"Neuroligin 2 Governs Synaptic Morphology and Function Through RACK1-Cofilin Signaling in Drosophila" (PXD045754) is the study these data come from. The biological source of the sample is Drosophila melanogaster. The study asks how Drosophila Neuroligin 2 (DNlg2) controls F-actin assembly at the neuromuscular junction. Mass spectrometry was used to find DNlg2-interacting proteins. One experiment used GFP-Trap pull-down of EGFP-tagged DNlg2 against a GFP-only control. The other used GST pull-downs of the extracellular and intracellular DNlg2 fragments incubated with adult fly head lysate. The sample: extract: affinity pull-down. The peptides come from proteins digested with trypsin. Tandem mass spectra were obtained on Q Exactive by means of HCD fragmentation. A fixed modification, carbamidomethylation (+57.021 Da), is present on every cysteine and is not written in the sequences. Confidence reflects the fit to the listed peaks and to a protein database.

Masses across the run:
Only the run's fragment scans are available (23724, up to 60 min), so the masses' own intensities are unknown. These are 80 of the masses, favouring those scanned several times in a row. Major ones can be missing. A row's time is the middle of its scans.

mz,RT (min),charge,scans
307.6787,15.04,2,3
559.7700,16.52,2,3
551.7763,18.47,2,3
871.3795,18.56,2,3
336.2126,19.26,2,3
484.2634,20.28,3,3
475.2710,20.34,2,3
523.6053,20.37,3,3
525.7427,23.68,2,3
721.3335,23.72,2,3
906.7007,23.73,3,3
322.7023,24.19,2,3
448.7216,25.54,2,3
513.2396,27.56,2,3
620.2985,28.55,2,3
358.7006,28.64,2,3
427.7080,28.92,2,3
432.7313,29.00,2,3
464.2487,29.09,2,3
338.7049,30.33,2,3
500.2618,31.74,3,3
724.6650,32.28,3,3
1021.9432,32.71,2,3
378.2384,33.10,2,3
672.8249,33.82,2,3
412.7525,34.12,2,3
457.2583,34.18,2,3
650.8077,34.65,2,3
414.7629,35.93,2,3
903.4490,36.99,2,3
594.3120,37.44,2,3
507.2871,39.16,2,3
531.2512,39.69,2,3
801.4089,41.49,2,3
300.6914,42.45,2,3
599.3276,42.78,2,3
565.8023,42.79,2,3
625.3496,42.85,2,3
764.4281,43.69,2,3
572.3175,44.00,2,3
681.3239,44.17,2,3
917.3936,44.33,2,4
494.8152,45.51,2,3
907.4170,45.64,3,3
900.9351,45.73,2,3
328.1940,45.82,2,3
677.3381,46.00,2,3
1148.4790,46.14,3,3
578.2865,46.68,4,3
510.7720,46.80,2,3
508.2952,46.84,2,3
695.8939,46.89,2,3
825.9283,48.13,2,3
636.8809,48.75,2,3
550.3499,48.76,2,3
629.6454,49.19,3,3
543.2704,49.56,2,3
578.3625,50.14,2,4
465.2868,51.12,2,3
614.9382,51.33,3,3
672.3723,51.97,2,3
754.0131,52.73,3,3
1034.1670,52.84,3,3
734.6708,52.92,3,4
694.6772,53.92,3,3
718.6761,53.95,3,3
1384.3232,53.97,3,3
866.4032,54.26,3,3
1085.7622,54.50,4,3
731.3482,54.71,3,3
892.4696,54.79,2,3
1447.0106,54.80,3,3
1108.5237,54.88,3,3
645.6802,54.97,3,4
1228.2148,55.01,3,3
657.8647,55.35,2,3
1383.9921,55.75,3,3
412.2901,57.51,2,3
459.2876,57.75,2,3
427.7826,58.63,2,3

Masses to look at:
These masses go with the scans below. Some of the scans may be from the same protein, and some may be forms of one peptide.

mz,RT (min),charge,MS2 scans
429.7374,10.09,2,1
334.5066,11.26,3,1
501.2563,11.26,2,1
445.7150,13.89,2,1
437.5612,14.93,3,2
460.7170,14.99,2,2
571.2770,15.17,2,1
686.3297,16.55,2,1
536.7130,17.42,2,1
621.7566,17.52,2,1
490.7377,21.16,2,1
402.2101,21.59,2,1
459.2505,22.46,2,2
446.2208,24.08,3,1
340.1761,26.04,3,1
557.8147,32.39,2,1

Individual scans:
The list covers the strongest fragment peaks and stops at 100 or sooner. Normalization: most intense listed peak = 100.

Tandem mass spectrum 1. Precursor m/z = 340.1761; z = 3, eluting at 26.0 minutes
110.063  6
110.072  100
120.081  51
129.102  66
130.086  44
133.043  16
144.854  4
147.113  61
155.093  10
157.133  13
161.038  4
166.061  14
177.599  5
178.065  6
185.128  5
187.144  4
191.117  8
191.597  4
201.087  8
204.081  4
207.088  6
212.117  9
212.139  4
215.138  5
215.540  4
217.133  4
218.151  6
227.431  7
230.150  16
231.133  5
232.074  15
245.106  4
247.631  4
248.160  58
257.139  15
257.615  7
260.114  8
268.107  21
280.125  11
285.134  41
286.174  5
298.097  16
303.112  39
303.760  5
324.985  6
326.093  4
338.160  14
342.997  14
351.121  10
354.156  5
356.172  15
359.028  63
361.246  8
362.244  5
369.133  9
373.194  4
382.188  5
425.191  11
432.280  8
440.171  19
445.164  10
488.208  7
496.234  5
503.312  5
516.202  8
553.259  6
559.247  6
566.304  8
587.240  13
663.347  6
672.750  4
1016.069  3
Peptide: AFHCAAITK
Reliability: very high, 99%
Ion assignments: 147.11 = y1 | 248.16 = y2 | 361.25 = y3 | 432.28 = y4 | 663.35 = y6 | 356.17 = b3 | 516.20 = b4 | 587.24 = b5 | 129.10 = y1-H2O | 130.09 = y1-NH3 | 230.15 = y2-H2O | 231.13 = y2-NH3 | 338.16 = b3-H2O | 191.12 = a2 | 488.21 = a4 | 559.25 = a5 | 157.13 = int AI-CO | 185.13 = int AI | 187.14 = int IT-CO | 204.08 = int CA-CO | 215.14 = int IT | 232.07 = int CA | 257.14 = int FH-CO | 285.13 = int FH | 286.17 = int AIT | 298.10 = int HC | 303.11 = int CAA | 369.13 = int HCA | 440.17 = int HCAA | 445.16 = int FHC | 110.07 = imm(H) | 120.08 = imm(F) | 133.04 = imm(C(cam))

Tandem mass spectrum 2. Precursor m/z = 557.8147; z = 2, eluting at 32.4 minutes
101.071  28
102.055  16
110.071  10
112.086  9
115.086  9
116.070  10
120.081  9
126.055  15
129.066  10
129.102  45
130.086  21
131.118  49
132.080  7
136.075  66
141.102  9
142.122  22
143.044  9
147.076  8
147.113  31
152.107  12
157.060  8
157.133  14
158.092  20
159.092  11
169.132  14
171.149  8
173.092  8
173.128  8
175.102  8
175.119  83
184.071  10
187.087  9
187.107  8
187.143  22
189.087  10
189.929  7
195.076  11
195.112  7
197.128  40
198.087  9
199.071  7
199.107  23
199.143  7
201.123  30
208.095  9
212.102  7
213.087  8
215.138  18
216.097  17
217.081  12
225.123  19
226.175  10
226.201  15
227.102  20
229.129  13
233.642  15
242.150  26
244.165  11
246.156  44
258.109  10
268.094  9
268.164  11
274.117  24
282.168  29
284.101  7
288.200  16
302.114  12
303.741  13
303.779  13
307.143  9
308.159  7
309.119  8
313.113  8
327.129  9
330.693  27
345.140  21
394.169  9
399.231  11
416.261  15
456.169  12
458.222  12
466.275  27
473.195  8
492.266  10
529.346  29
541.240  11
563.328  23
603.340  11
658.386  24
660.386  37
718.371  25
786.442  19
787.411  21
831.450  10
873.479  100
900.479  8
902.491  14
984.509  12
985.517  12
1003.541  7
Peptide: IQSQEIQIR
Reliability: very high, 99%
Ion assignments: 175.12 = y1 | 288.20 = y2 | 416.26 = y3 | 529.35 = y4 | 658.39 = y5 | 786.44 = y6 | 873.48 = y7 | 242.15 = b2 | 158.09 = y1-NH3 | 399.23 = y3-NH3 | 984.51 = y8-NH3 | 492.27 = y8-H2O++ | 225.12 = b2-NH3 | 327.13 = int SQE-H2O | 345.14 = int SQE | 458.22 = int SQEI | 473.20 = int QSQE | 101.07 = imm(Q) | 102.06 = imm(E) | 112.09 = imm(R-NH3) | 985.52 = y8-NH3 isotope

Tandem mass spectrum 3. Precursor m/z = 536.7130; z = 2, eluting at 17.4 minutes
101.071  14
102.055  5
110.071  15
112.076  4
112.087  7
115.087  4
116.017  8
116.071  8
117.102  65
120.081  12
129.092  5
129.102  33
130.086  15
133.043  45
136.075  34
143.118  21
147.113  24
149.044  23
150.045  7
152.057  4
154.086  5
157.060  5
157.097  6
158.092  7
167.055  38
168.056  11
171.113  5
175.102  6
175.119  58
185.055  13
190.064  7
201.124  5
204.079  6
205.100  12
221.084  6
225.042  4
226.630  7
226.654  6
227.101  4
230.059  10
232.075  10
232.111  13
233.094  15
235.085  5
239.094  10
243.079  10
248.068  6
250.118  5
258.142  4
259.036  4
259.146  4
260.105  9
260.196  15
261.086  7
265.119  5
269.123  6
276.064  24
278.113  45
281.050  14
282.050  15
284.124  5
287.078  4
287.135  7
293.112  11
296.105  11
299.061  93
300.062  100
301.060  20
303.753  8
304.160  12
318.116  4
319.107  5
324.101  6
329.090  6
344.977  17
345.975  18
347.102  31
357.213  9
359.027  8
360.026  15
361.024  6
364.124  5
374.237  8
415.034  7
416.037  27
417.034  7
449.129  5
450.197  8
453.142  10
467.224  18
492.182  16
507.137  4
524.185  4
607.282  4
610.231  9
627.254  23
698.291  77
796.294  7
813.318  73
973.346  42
Peptide: VCDACYER
Reliability: very high, 99%
Ion assignments: 175.12 = y1 | 304.16 = y2 | 467.22 = y3 | 627.25 = y4 | 698.29 = y5 | 813.32 = y6 | 973.35 = y7 | 260.11 = b2 | 158.09 = y1-NH3 | 287.14 = y2-NH3 | 450.20 = y3-NH3 | 610.23 = y4-NH3 | 796.29 = y6-NH3 | 232.11 = a2 | 347.10 = int CDA | 453.14 = int CYE | 102.06 = imm(E) | 112.09 = imm(R-NH3) | 133.04 = imm(C(cam)) | 136.08 = imm(Y)

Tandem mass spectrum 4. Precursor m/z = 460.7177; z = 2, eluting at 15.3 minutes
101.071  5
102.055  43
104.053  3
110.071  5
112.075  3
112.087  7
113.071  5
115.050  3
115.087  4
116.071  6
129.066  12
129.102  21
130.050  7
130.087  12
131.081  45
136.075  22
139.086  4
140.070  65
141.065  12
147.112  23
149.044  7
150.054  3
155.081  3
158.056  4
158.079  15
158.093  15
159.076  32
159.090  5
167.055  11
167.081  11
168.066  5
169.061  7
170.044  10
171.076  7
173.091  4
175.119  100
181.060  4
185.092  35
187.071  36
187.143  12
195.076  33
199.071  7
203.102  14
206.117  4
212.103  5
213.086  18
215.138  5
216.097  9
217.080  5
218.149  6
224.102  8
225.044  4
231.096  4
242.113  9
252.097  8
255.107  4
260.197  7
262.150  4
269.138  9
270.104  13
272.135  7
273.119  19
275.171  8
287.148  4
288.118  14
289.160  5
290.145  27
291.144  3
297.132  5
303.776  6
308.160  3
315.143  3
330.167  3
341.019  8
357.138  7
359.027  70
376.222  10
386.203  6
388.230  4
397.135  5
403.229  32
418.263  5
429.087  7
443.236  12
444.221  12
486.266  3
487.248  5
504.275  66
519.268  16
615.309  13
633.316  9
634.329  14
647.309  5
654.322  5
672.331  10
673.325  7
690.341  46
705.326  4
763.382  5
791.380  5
Peptide: ETGETLDR
Reliability: very high, 99%
Ion assignments: 175.12 = y1 | 290.15 = y2 | 403.23 = y3 | 504.28 = y4 | 633.32 = y5 | 690.34 = y6 | 791.38 = y7 | 231.10 = b2 | 288.12 = b3 | 158.09 = y1-NH3 | 272.14 = y2-H2O | 273.12 = y2-NH3 | 386.20 = y3-NH3 | 486.27 = y4-H2O | 487.25 = y4-NH3 | 615.31 = y5-H2O | 308.16 = y5-H2O++ | 672.33 = y6-H2O | 213.09 = b2-H2O | 270.10 = b3-H2O | 102.06 = a1 | 203.10 = a2 | 330.17 = int TLD | 112.09 = imm(R-NH3)

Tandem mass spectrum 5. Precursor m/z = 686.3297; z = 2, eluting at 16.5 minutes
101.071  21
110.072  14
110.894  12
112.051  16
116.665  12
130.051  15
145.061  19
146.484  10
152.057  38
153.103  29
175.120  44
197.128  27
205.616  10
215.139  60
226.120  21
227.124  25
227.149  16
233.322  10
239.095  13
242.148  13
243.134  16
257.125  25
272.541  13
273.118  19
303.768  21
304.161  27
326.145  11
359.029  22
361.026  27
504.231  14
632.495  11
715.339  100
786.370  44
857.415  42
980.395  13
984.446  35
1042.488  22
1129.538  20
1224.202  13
Peptide: ELSGQAAPQGEER
Reliability: very high, 99%
Ion assignments: 175.12 = y1 | 304.16 = y2 | 715.34 = y6 | 786.37 = y7 | 857.42 = y8 | 1042.49 = y10 | 1129.54 = y11 | 243.13 = b2 | 215.14 = a2 | 145.06 = int SG | 226.12 = int PQ | 257.13 = int GQA | 273.12 = int SGQ | 101.07 = imm(Q)

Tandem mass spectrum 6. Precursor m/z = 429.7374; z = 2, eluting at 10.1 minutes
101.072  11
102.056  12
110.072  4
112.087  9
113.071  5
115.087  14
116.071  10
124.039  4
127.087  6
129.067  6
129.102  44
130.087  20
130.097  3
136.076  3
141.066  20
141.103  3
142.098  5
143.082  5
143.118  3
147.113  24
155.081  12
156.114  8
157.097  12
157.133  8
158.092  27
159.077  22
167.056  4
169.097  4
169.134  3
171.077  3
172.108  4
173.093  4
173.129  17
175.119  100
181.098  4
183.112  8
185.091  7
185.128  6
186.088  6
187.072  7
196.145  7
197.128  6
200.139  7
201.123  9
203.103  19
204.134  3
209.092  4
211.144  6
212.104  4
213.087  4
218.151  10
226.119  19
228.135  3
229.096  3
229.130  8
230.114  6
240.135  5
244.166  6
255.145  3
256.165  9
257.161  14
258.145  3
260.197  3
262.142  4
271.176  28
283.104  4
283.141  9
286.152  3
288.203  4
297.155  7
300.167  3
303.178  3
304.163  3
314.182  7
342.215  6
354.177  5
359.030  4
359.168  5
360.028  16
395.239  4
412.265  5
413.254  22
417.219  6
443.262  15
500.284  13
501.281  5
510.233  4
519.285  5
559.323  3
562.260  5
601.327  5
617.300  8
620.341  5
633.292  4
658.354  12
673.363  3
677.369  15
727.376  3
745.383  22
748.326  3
Peptide: ISGTGPQAK
Reliability: very high, 99%
Ion assignments: 147.11 = y1 | 218.15 = y2 | 443.26 = y4 | 500.28 = y5 | 601.33 = y6 | 658.35 = y7 | 745.38 = y8 | 201.12 = b2 | 258.15 = b3 | 129.10 = y1-H2O | 130.09 = y1-NH3 | 200.14 = y2-H2O | 727.38 = y8-H2O | 183.11 = b2-H2O | 240.14 = b3-H2O | 173.13 = a2 | 101.07 = imm(Q)

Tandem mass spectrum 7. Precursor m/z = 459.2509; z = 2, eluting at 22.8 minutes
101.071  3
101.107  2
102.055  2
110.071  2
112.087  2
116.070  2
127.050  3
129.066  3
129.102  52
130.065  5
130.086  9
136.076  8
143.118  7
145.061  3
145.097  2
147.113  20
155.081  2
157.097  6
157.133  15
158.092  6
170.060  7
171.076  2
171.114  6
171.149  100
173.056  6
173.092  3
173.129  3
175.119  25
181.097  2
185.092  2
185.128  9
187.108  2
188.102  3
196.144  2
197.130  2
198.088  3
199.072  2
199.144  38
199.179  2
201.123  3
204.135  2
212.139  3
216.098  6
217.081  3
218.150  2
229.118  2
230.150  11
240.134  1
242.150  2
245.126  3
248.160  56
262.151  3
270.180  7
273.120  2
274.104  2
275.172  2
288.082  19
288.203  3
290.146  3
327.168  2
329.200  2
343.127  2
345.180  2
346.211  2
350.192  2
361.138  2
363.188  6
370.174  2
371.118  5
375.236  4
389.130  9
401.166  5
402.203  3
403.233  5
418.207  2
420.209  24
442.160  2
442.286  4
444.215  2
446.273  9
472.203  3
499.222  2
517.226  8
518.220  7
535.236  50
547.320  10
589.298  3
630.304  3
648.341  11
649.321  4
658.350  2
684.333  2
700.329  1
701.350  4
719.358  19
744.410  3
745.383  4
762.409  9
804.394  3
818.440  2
Peptide: VVALDGDTK
Reliability: very high, 99%
Ion assignments: 147.11 = y1 | 248.16 = y2 | 363.19 = y3 | 420.21 = y4 | 535.24 = y5 | 719.36 = y7 | 199.14 = b2 | 270.18 = b3 | 129.10 = y1-H2O | 130.09 = y1-NH3 | 230.15 = y2-H2O | 345.18 = y3-H2O | 517.23 = y5-H2O | 630.30 = y6-H2O | 701.35 = y7-H2O | 171.15 = a2 | 143.12 = int VA-CO | 145.06 = int DG-CO | 157.13 = int AL-CO | 171.11 = int VA | 173.06 = int DG | 185.13 = int AL | 199.07 = int DT-H2O | 201.12 = int LD-CO | 217.08 = int DT | 229.12 = int LD | 274.10 = int GDT | 288.08 = int DGD | 389.13 = int DGDT | 401.17 = int LDGD | 101.11 = imm(K)

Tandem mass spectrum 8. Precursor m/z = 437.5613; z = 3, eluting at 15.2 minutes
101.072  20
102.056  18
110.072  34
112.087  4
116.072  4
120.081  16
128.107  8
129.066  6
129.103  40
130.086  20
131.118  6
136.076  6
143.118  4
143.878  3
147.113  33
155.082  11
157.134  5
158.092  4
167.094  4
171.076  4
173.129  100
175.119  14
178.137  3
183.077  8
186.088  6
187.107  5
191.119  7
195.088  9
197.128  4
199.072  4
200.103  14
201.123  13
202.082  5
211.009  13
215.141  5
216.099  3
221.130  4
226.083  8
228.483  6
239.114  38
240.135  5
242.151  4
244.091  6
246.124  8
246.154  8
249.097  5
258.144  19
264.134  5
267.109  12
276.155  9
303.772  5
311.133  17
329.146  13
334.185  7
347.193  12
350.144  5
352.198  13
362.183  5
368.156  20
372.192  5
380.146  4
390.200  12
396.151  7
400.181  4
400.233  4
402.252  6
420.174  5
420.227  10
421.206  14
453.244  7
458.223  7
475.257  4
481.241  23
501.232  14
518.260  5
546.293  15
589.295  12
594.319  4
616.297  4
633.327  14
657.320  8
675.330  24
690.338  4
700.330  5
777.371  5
Peptide: ITHEIQAQNEK
Reliability: very high, 99%
Ion assignments: 147.11 = y1 | 276.16 = y2 | 390.20 = y3 | 518.26 = y4 | 589.30 = y5 | 215.14 = b2 | 352.20 = b3 | 481.24 = b4 | 594.32 = b5 | 129.10 = y1-H2O | 130.09 = y1-NH3 | 258.14 = y2-H2O | 372.19 = y3-H2O | 501.23 = y4-NH3 | 700.33 = y6-NH3 | 197.13 = b2-H2O | 334.19 = b3-H2O | 453.24 = a4 | 350.14 = int THE-H2O | 368.16 = int THE | 101.07 = imm(Q) | 102.06 = imm(E) | 110.07 = imm(H)

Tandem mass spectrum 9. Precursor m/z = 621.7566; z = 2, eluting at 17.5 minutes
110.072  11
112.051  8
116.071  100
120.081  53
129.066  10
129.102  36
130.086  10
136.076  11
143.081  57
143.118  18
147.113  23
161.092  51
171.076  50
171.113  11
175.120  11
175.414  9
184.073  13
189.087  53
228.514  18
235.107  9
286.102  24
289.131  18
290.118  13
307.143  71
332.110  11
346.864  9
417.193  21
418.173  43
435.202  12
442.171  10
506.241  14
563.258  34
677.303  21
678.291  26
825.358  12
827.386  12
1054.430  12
Peptide: STDDFNGAQCK
Reliability: very high, 99%
Ion assignments: 147.11 = y1 | 307.14 = y2 | 435.20 = y3 | 506.24 = y4 | 563.26 = y5 | 677.30 = y6 | 1054.43 = y9 | 189.09 = b2 | 129.10 = y1-H2O | 130.09 = y1-NH3 | 289.13 = y2-H2O | 290.12 = y2-NH3 | 417.19 = y3-H2O | 418.17 = y3-NH3 | 171.08 = b2-H2O | 286.10 = b3-H2O | 161.09 = a2 | 129.07 = int GA | 332.11 = int TDD | 120.08 = imm(F)

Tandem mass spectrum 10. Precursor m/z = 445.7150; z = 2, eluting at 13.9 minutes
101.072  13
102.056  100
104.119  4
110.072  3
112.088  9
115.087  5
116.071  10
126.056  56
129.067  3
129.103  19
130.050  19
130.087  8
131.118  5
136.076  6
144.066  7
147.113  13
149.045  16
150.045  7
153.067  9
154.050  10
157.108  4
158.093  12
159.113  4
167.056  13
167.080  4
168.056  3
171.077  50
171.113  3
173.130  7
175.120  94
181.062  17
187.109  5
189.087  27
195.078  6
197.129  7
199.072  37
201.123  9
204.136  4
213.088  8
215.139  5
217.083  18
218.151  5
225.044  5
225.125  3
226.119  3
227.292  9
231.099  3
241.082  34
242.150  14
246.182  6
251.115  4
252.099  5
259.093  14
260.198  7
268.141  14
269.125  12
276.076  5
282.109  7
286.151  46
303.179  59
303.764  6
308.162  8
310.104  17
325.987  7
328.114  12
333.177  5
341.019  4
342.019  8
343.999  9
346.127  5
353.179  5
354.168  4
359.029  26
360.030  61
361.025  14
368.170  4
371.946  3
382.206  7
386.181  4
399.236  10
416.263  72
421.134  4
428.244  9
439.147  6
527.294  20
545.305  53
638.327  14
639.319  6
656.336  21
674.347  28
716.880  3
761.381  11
Peptide: ESEELQR
Reliability: very high, 99%
Ion assignments: 175.12 = y1 | 303.18 = y2 | 416.26 = y3 | 545.31 = y4 | 674.35 = y5 | 761.38 = y6 | 217.08 = b2 | 346.13 = b3 | 157.11 = y1-H2O | 158.09 = y1-NH3 | 286.15 = y2-NH3 | 399.24 = y3-NH3 | 527.29 = y4-H2O | 656.34 = y5-H2O | 199.07 = b2-H2O | 328.11 = b3-H2O | 102.06 = a1 | 189.09 = a2 | 231.10 = int EE-CO | 241.08 = int EE-H2O | 242.15 = int LQ | 259.09 = int EE | 101.07 = imm(Q) | 112.09 = imm(R-NH3)

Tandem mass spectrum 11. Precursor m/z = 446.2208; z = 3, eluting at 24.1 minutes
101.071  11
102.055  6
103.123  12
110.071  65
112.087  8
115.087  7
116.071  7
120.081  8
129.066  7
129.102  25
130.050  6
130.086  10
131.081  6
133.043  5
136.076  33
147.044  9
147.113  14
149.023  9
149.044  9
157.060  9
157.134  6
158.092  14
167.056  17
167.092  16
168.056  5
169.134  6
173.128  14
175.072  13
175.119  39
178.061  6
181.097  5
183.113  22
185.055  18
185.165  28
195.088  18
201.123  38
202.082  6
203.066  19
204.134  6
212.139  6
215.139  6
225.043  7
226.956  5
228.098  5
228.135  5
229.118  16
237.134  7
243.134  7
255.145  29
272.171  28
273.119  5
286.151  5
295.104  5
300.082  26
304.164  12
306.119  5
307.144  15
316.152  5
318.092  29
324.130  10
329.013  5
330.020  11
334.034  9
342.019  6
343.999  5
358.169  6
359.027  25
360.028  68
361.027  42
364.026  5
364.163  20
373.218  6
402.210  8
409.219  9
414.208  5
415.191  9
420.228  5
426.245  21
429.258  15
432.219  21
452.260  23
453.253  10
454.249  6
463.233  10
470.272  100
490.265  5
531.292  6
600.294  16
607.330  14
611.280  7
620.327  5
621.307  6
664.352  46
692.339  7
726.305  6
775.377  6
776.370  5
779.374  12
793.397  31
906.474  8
Peptide: IDSDLEGHPTPR
Reliability: very high, 99%
Ion assignments: 175.12 = y1 | 272.17 = y2 | 373.22 = y3 | 470.27 = y4 | 607.33 = y5 | 664.35 = y6 | 793.40 = y7 | 906.47 = y8 | 229.12 = b2 | 316.15 = b3 | 158.09 = y1-NH3 | 255.15 = y2-NH3 | 452.26 = y4-H2O | 775.38 = y7-H2O | 776.37 = y7-NH3 | 201.12 = a2 | 300.08 = int DSD-H2O | 306.12 = int EGH-H2O | 318.09 = int DSD | 324.13 = int EGH | 102.06 = imm(E) | 110.07 = imm(H) | 112.09 = imm(R-NH3)

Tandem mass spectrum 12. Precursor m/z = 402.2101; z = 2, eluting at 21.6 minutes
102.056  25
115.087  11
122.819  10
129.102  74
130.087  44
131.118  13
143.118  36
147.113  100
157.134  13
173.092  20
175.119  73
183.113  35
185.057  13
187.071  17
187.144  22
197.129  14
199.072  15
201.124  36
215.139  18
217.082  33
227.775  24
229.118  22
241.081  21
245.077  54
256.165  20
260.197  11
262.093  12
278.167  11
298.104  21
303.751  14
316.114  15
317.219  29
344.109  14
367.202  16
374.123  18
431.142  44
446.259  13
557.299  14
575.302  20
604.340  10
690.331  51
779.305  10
Peptide: LDEEGIK
Reliability: very high, 99%
Ion assignments: 147.11 = y1 | 260.20 = y2 | 317.22 = y3 | 446.26 = y4 | 575.30 = y5 | 690.33 = y6 | 229.12 = b2 | 129.10 = y1-H2O | 130.09 = y1-NH3 | 557.30 = y5-H2O | 201.12 = a2 | 298.10 = int EEG-H2O | 316.11 = int EEG | 374.12 = int DEE | 431.14 = int DEEG | 102.06 = imm(E)

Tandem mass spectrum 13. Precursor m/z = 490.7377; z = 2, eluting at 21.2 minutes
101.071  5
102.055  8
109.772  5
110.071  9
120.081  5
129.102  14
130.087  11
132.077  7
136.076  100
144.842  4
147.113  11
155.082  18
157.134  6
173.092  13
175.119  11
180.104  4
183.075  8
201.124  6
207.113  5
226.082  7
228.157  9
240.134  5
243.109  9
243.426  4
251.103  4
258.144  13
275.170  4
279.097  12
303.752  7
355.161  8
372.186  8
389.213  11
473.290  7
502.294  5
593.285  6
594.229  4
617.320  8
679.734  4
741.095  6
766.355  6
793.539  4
Peptide: EAYDINQK
Reliability: very high, 99%
Ion assignments: 147.11 = y1 | 275.17 = y2 | 389.21 = y3 | 502.29 = y4 | 617.32 = y5 | 129.10 = y1-H2O | 130.09 = y1-NH3 | 258.14 = y2-NH3 | 372.19 = y3-NH3 | 183.08 = b2-H2O | 102.06 = a1 | 173.09 = a2 | 243.11 = int NQ | 251.10 = int YD-CO | 279.10 = int YD | 101.07 = imm(Q) | 136.08 = imm(Y)

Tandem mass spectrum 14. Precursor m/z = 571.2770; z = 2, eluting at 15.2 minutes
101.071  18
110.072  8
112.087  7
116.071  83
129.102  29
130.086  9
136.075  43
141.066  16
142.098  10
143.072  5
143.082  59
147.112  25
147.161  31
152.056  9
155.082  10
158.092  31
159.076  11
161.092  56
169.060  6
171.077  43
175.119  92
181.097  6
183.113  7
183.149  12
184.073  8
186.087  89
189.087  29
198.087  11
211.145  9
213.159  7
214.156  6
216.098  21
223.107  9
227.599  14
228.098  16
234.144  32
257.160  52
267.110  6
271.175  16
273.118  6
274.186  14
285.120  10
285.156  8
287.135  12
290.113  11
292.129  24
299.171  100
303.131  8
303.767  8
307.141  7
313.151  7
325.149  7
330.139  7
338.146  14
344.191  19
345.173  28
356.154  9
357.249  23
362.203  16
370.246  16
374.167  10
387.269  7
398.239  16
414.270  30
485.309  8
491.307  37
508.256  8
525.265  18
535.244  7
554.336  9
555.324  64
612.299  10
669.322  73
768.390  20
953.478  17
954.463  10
Peptide: STGGAVGSYQSK
Reliability: very high, 99%
Ion assignments: 147.11 = y1 | 234.14 = y2 | 362.20 = y3 | 525.27 = y4 | 612.30 = y5 | 669.32 = y6 | 768.39 = y7 | 953.48 = y10 | 189.09 = b2 | 303.13 = b4 | 374.17 = b5 | 129.10 = y1-H2O | 130.09 = y1-NH3 | 344.19 = y3-H2O | 345.17 = y3-NH3 | 171.08 = b2-H2O | 228.10 = b3-H2O | 285.12 = b4-H2O | 356.15 = b5-H2O | 161.09 = a2 | 186.09 = int GGA | 198.09 = int TGG-H2O | 216.10 = int TGG | 285.16 = int GGAV | 287.14 = int TGGA | 101.07 = imm(Q) | 136.08 = imm(Y)

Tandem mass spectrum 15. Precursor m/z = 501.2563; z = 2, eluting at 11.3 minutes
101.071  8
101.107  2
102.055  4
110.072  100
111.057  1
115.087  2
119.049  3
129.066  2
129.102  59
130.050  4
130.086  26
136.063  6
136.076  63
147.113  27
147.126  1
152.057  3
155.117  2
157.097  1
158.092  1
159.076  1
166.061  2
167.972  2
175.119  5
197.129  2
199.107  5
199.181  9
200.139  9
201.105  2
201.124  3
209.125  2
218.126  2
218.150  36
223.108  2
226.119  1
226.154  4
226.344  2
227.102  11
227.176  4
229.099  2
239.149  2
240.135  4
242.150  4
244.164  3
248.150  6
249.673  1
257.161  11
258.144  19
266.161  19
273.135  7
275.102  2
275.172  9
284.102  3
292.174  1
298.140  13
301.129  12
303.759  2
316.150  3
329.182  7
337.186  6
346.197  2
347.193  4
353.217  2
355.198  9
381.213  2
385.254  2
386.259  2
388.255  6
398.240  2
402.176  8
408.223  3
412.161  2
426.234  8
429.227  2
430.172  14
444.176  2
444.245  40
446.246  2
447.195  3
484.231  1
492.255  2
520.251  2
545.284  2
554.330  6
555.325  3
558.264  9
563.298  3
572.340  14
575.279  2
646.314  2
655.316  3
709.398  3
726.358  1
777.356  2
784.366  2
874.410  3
Peptide: [+42.0106]-SYHKPEAK
Reliability: very high, 99%
Ion assignments: 147.11 = y1 | 218.15 = y2 | 347.19 = y3 | 444.25 = y4 | 572.34 = y5 | 709.40 = y6 | 130.05 = b1 | 430.17 = b3 | 558.26 = b4 | 655.32 = b5 | 784.37 = b6 | 129.10 = y1-H2O | 130.09 = y1-NH3 | 200.14 = y2-H2O | 201.12 = y2-NH3 | 329.18 = y3-H2O | 426.23 = y4-H2O | 554.33 = y5-H2O | 346.20 = y6-H2O++ | 275.10 = b2-H2O | 412.16 = b3-H2O | 102.06 = a1 | 402.18 = a3 | 492.26 = precursor-H2O++ | 199.11 = int PE-CO | 226.15 = int KP | 227.10 = int PE | 266.16 = int HK | 273.14 = int YH-CO | 298.14 = int PEA | 301.13 = int YH | 337.19 = int KPE-H2O | 355.20 = int KPE | 429.23 = int YHK | 101.11 = imm(K) | 110.07 = imm(H) | 136.08 = imm(Y)

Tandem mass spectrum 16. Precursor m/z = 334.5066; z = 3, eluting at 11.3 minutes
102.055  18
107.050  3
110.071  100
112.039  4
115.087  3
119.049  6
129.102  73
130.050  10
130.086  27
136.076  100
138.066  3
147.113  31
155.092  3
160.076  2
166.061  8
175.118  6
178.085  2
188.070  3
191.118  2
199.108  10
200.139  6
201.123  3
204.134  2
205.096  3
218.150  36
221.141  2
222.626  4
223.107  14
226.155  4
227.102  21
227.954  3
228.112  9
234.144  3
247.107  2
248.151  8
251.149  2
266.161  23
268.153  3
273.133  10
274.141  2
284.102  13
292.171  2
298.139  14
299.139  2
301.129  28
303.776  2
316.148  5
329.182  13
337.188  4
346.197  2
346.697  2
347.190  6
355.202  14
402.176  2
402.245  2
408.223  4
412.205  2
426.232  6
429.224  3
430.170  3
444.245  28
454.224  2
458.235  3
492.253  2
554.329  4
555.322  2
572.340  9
The same neutral mass as scan 15, at another charge and at about the same time. Shared peaks include that scan's b1, b3, y1, y2, y3, y4 and y5.
Peptide: [+42.0106]-SYHKPEAK
Reliability: very high, 99%
Ion assignments: 147.11 = y1 | 218.15 = y2 | 347.19 = y3 | 444.25 = y4 | 222.63 = y4++ | 572.34 = y5 | 355.20 = y6++ | 130.05 = b1 | 430.17 = b3 | 129.10 = y1-H2O | 130.09 = y1-NH3 | 200.14 = y2-H2O | 201.12 = y2-NH3 | 329.18 = y3-H2O | 426.23 = y4-H2O | 554.33 = y5-H2O | 346.20 = y6-H2O++ | 102.06 = a1 | 402.18 = a3 | 199.11 = int PE-CO | 226.16 = int KP | 227.10 = int PE | 266.16 = int HK | 273.13 = int YH-CO | 298.14 = int PEA | 301.13 = int YH | 429.22 = int YHK | 492.25 = int HKPE | 110.07 = imm(H) | 136.08 = imm(Y)

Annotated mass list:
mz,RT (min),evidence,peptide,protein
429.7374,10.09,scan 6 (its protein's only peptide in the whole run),ISGTGPQAK,GstT3 (rests on one peptide)
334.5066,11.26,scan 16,[+42.0106]-SYHKPEAK,Tkt
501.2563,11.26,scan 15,[+42.0106]-SYHKPEAK,Tkt
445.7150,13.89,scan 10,ESEELQR,eIF3a
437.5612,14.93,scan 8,ITHEIQAQNEK,Rpt5
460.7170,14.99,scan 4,ETGETLDR,Mpi
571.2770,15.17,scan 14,STGGAVGSYQSK,EG:22E5.5
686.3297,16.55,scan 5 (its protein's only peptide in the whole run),ELSGQAAPQGEER,Synaptic plasticity regulator PANTS (Q4QPU3) (rests on one peptide)
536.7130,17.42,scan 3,VCDACYER,rush
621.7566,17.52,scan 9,STDDFNGAQCK,Rpt5
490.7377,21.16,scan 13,EAYDINQK,Dhc64C
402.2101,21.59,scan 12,LDEEGIK,eIF3a
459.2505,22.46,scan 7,VVALDGDTK,Tkt
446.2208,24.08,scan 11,IDSDLEGHPTPR,Tkt
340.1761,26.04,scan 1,AFHCAAITK,Tkt
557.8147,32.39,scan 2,IQSQEIQIR,Dhc64C

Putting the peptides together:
- Scans 1, 7, 11, 15 and 16: 4 peptides of transketolase (Tkt, Q9VHN7). These scans cover residues 2-9, 102-113, 226-234 and 339-347 of its 626 residues.
- Scans 2 and 13: 2 peptides of Dynein heavy chain, cytoplasmic (Dhc64C, P37276). These scans cover residues 3240-3248 and 3762-3769 of its 4639 residues.
- Scans 8 and 9: 2 peptides of 26S proteasome regulatory complex subunit p50 (Rpt5, Q9V3V6). These scans cover residues 51-61 and 376-386 of its 428 residues.
- Scans 10 and 12: 2 peptides of Eukaryotic translation initiation factor 3 subunit A (eIF3a, Q9VN25). These scans cover residues 659-665 and 676-682 of its 1140 residues.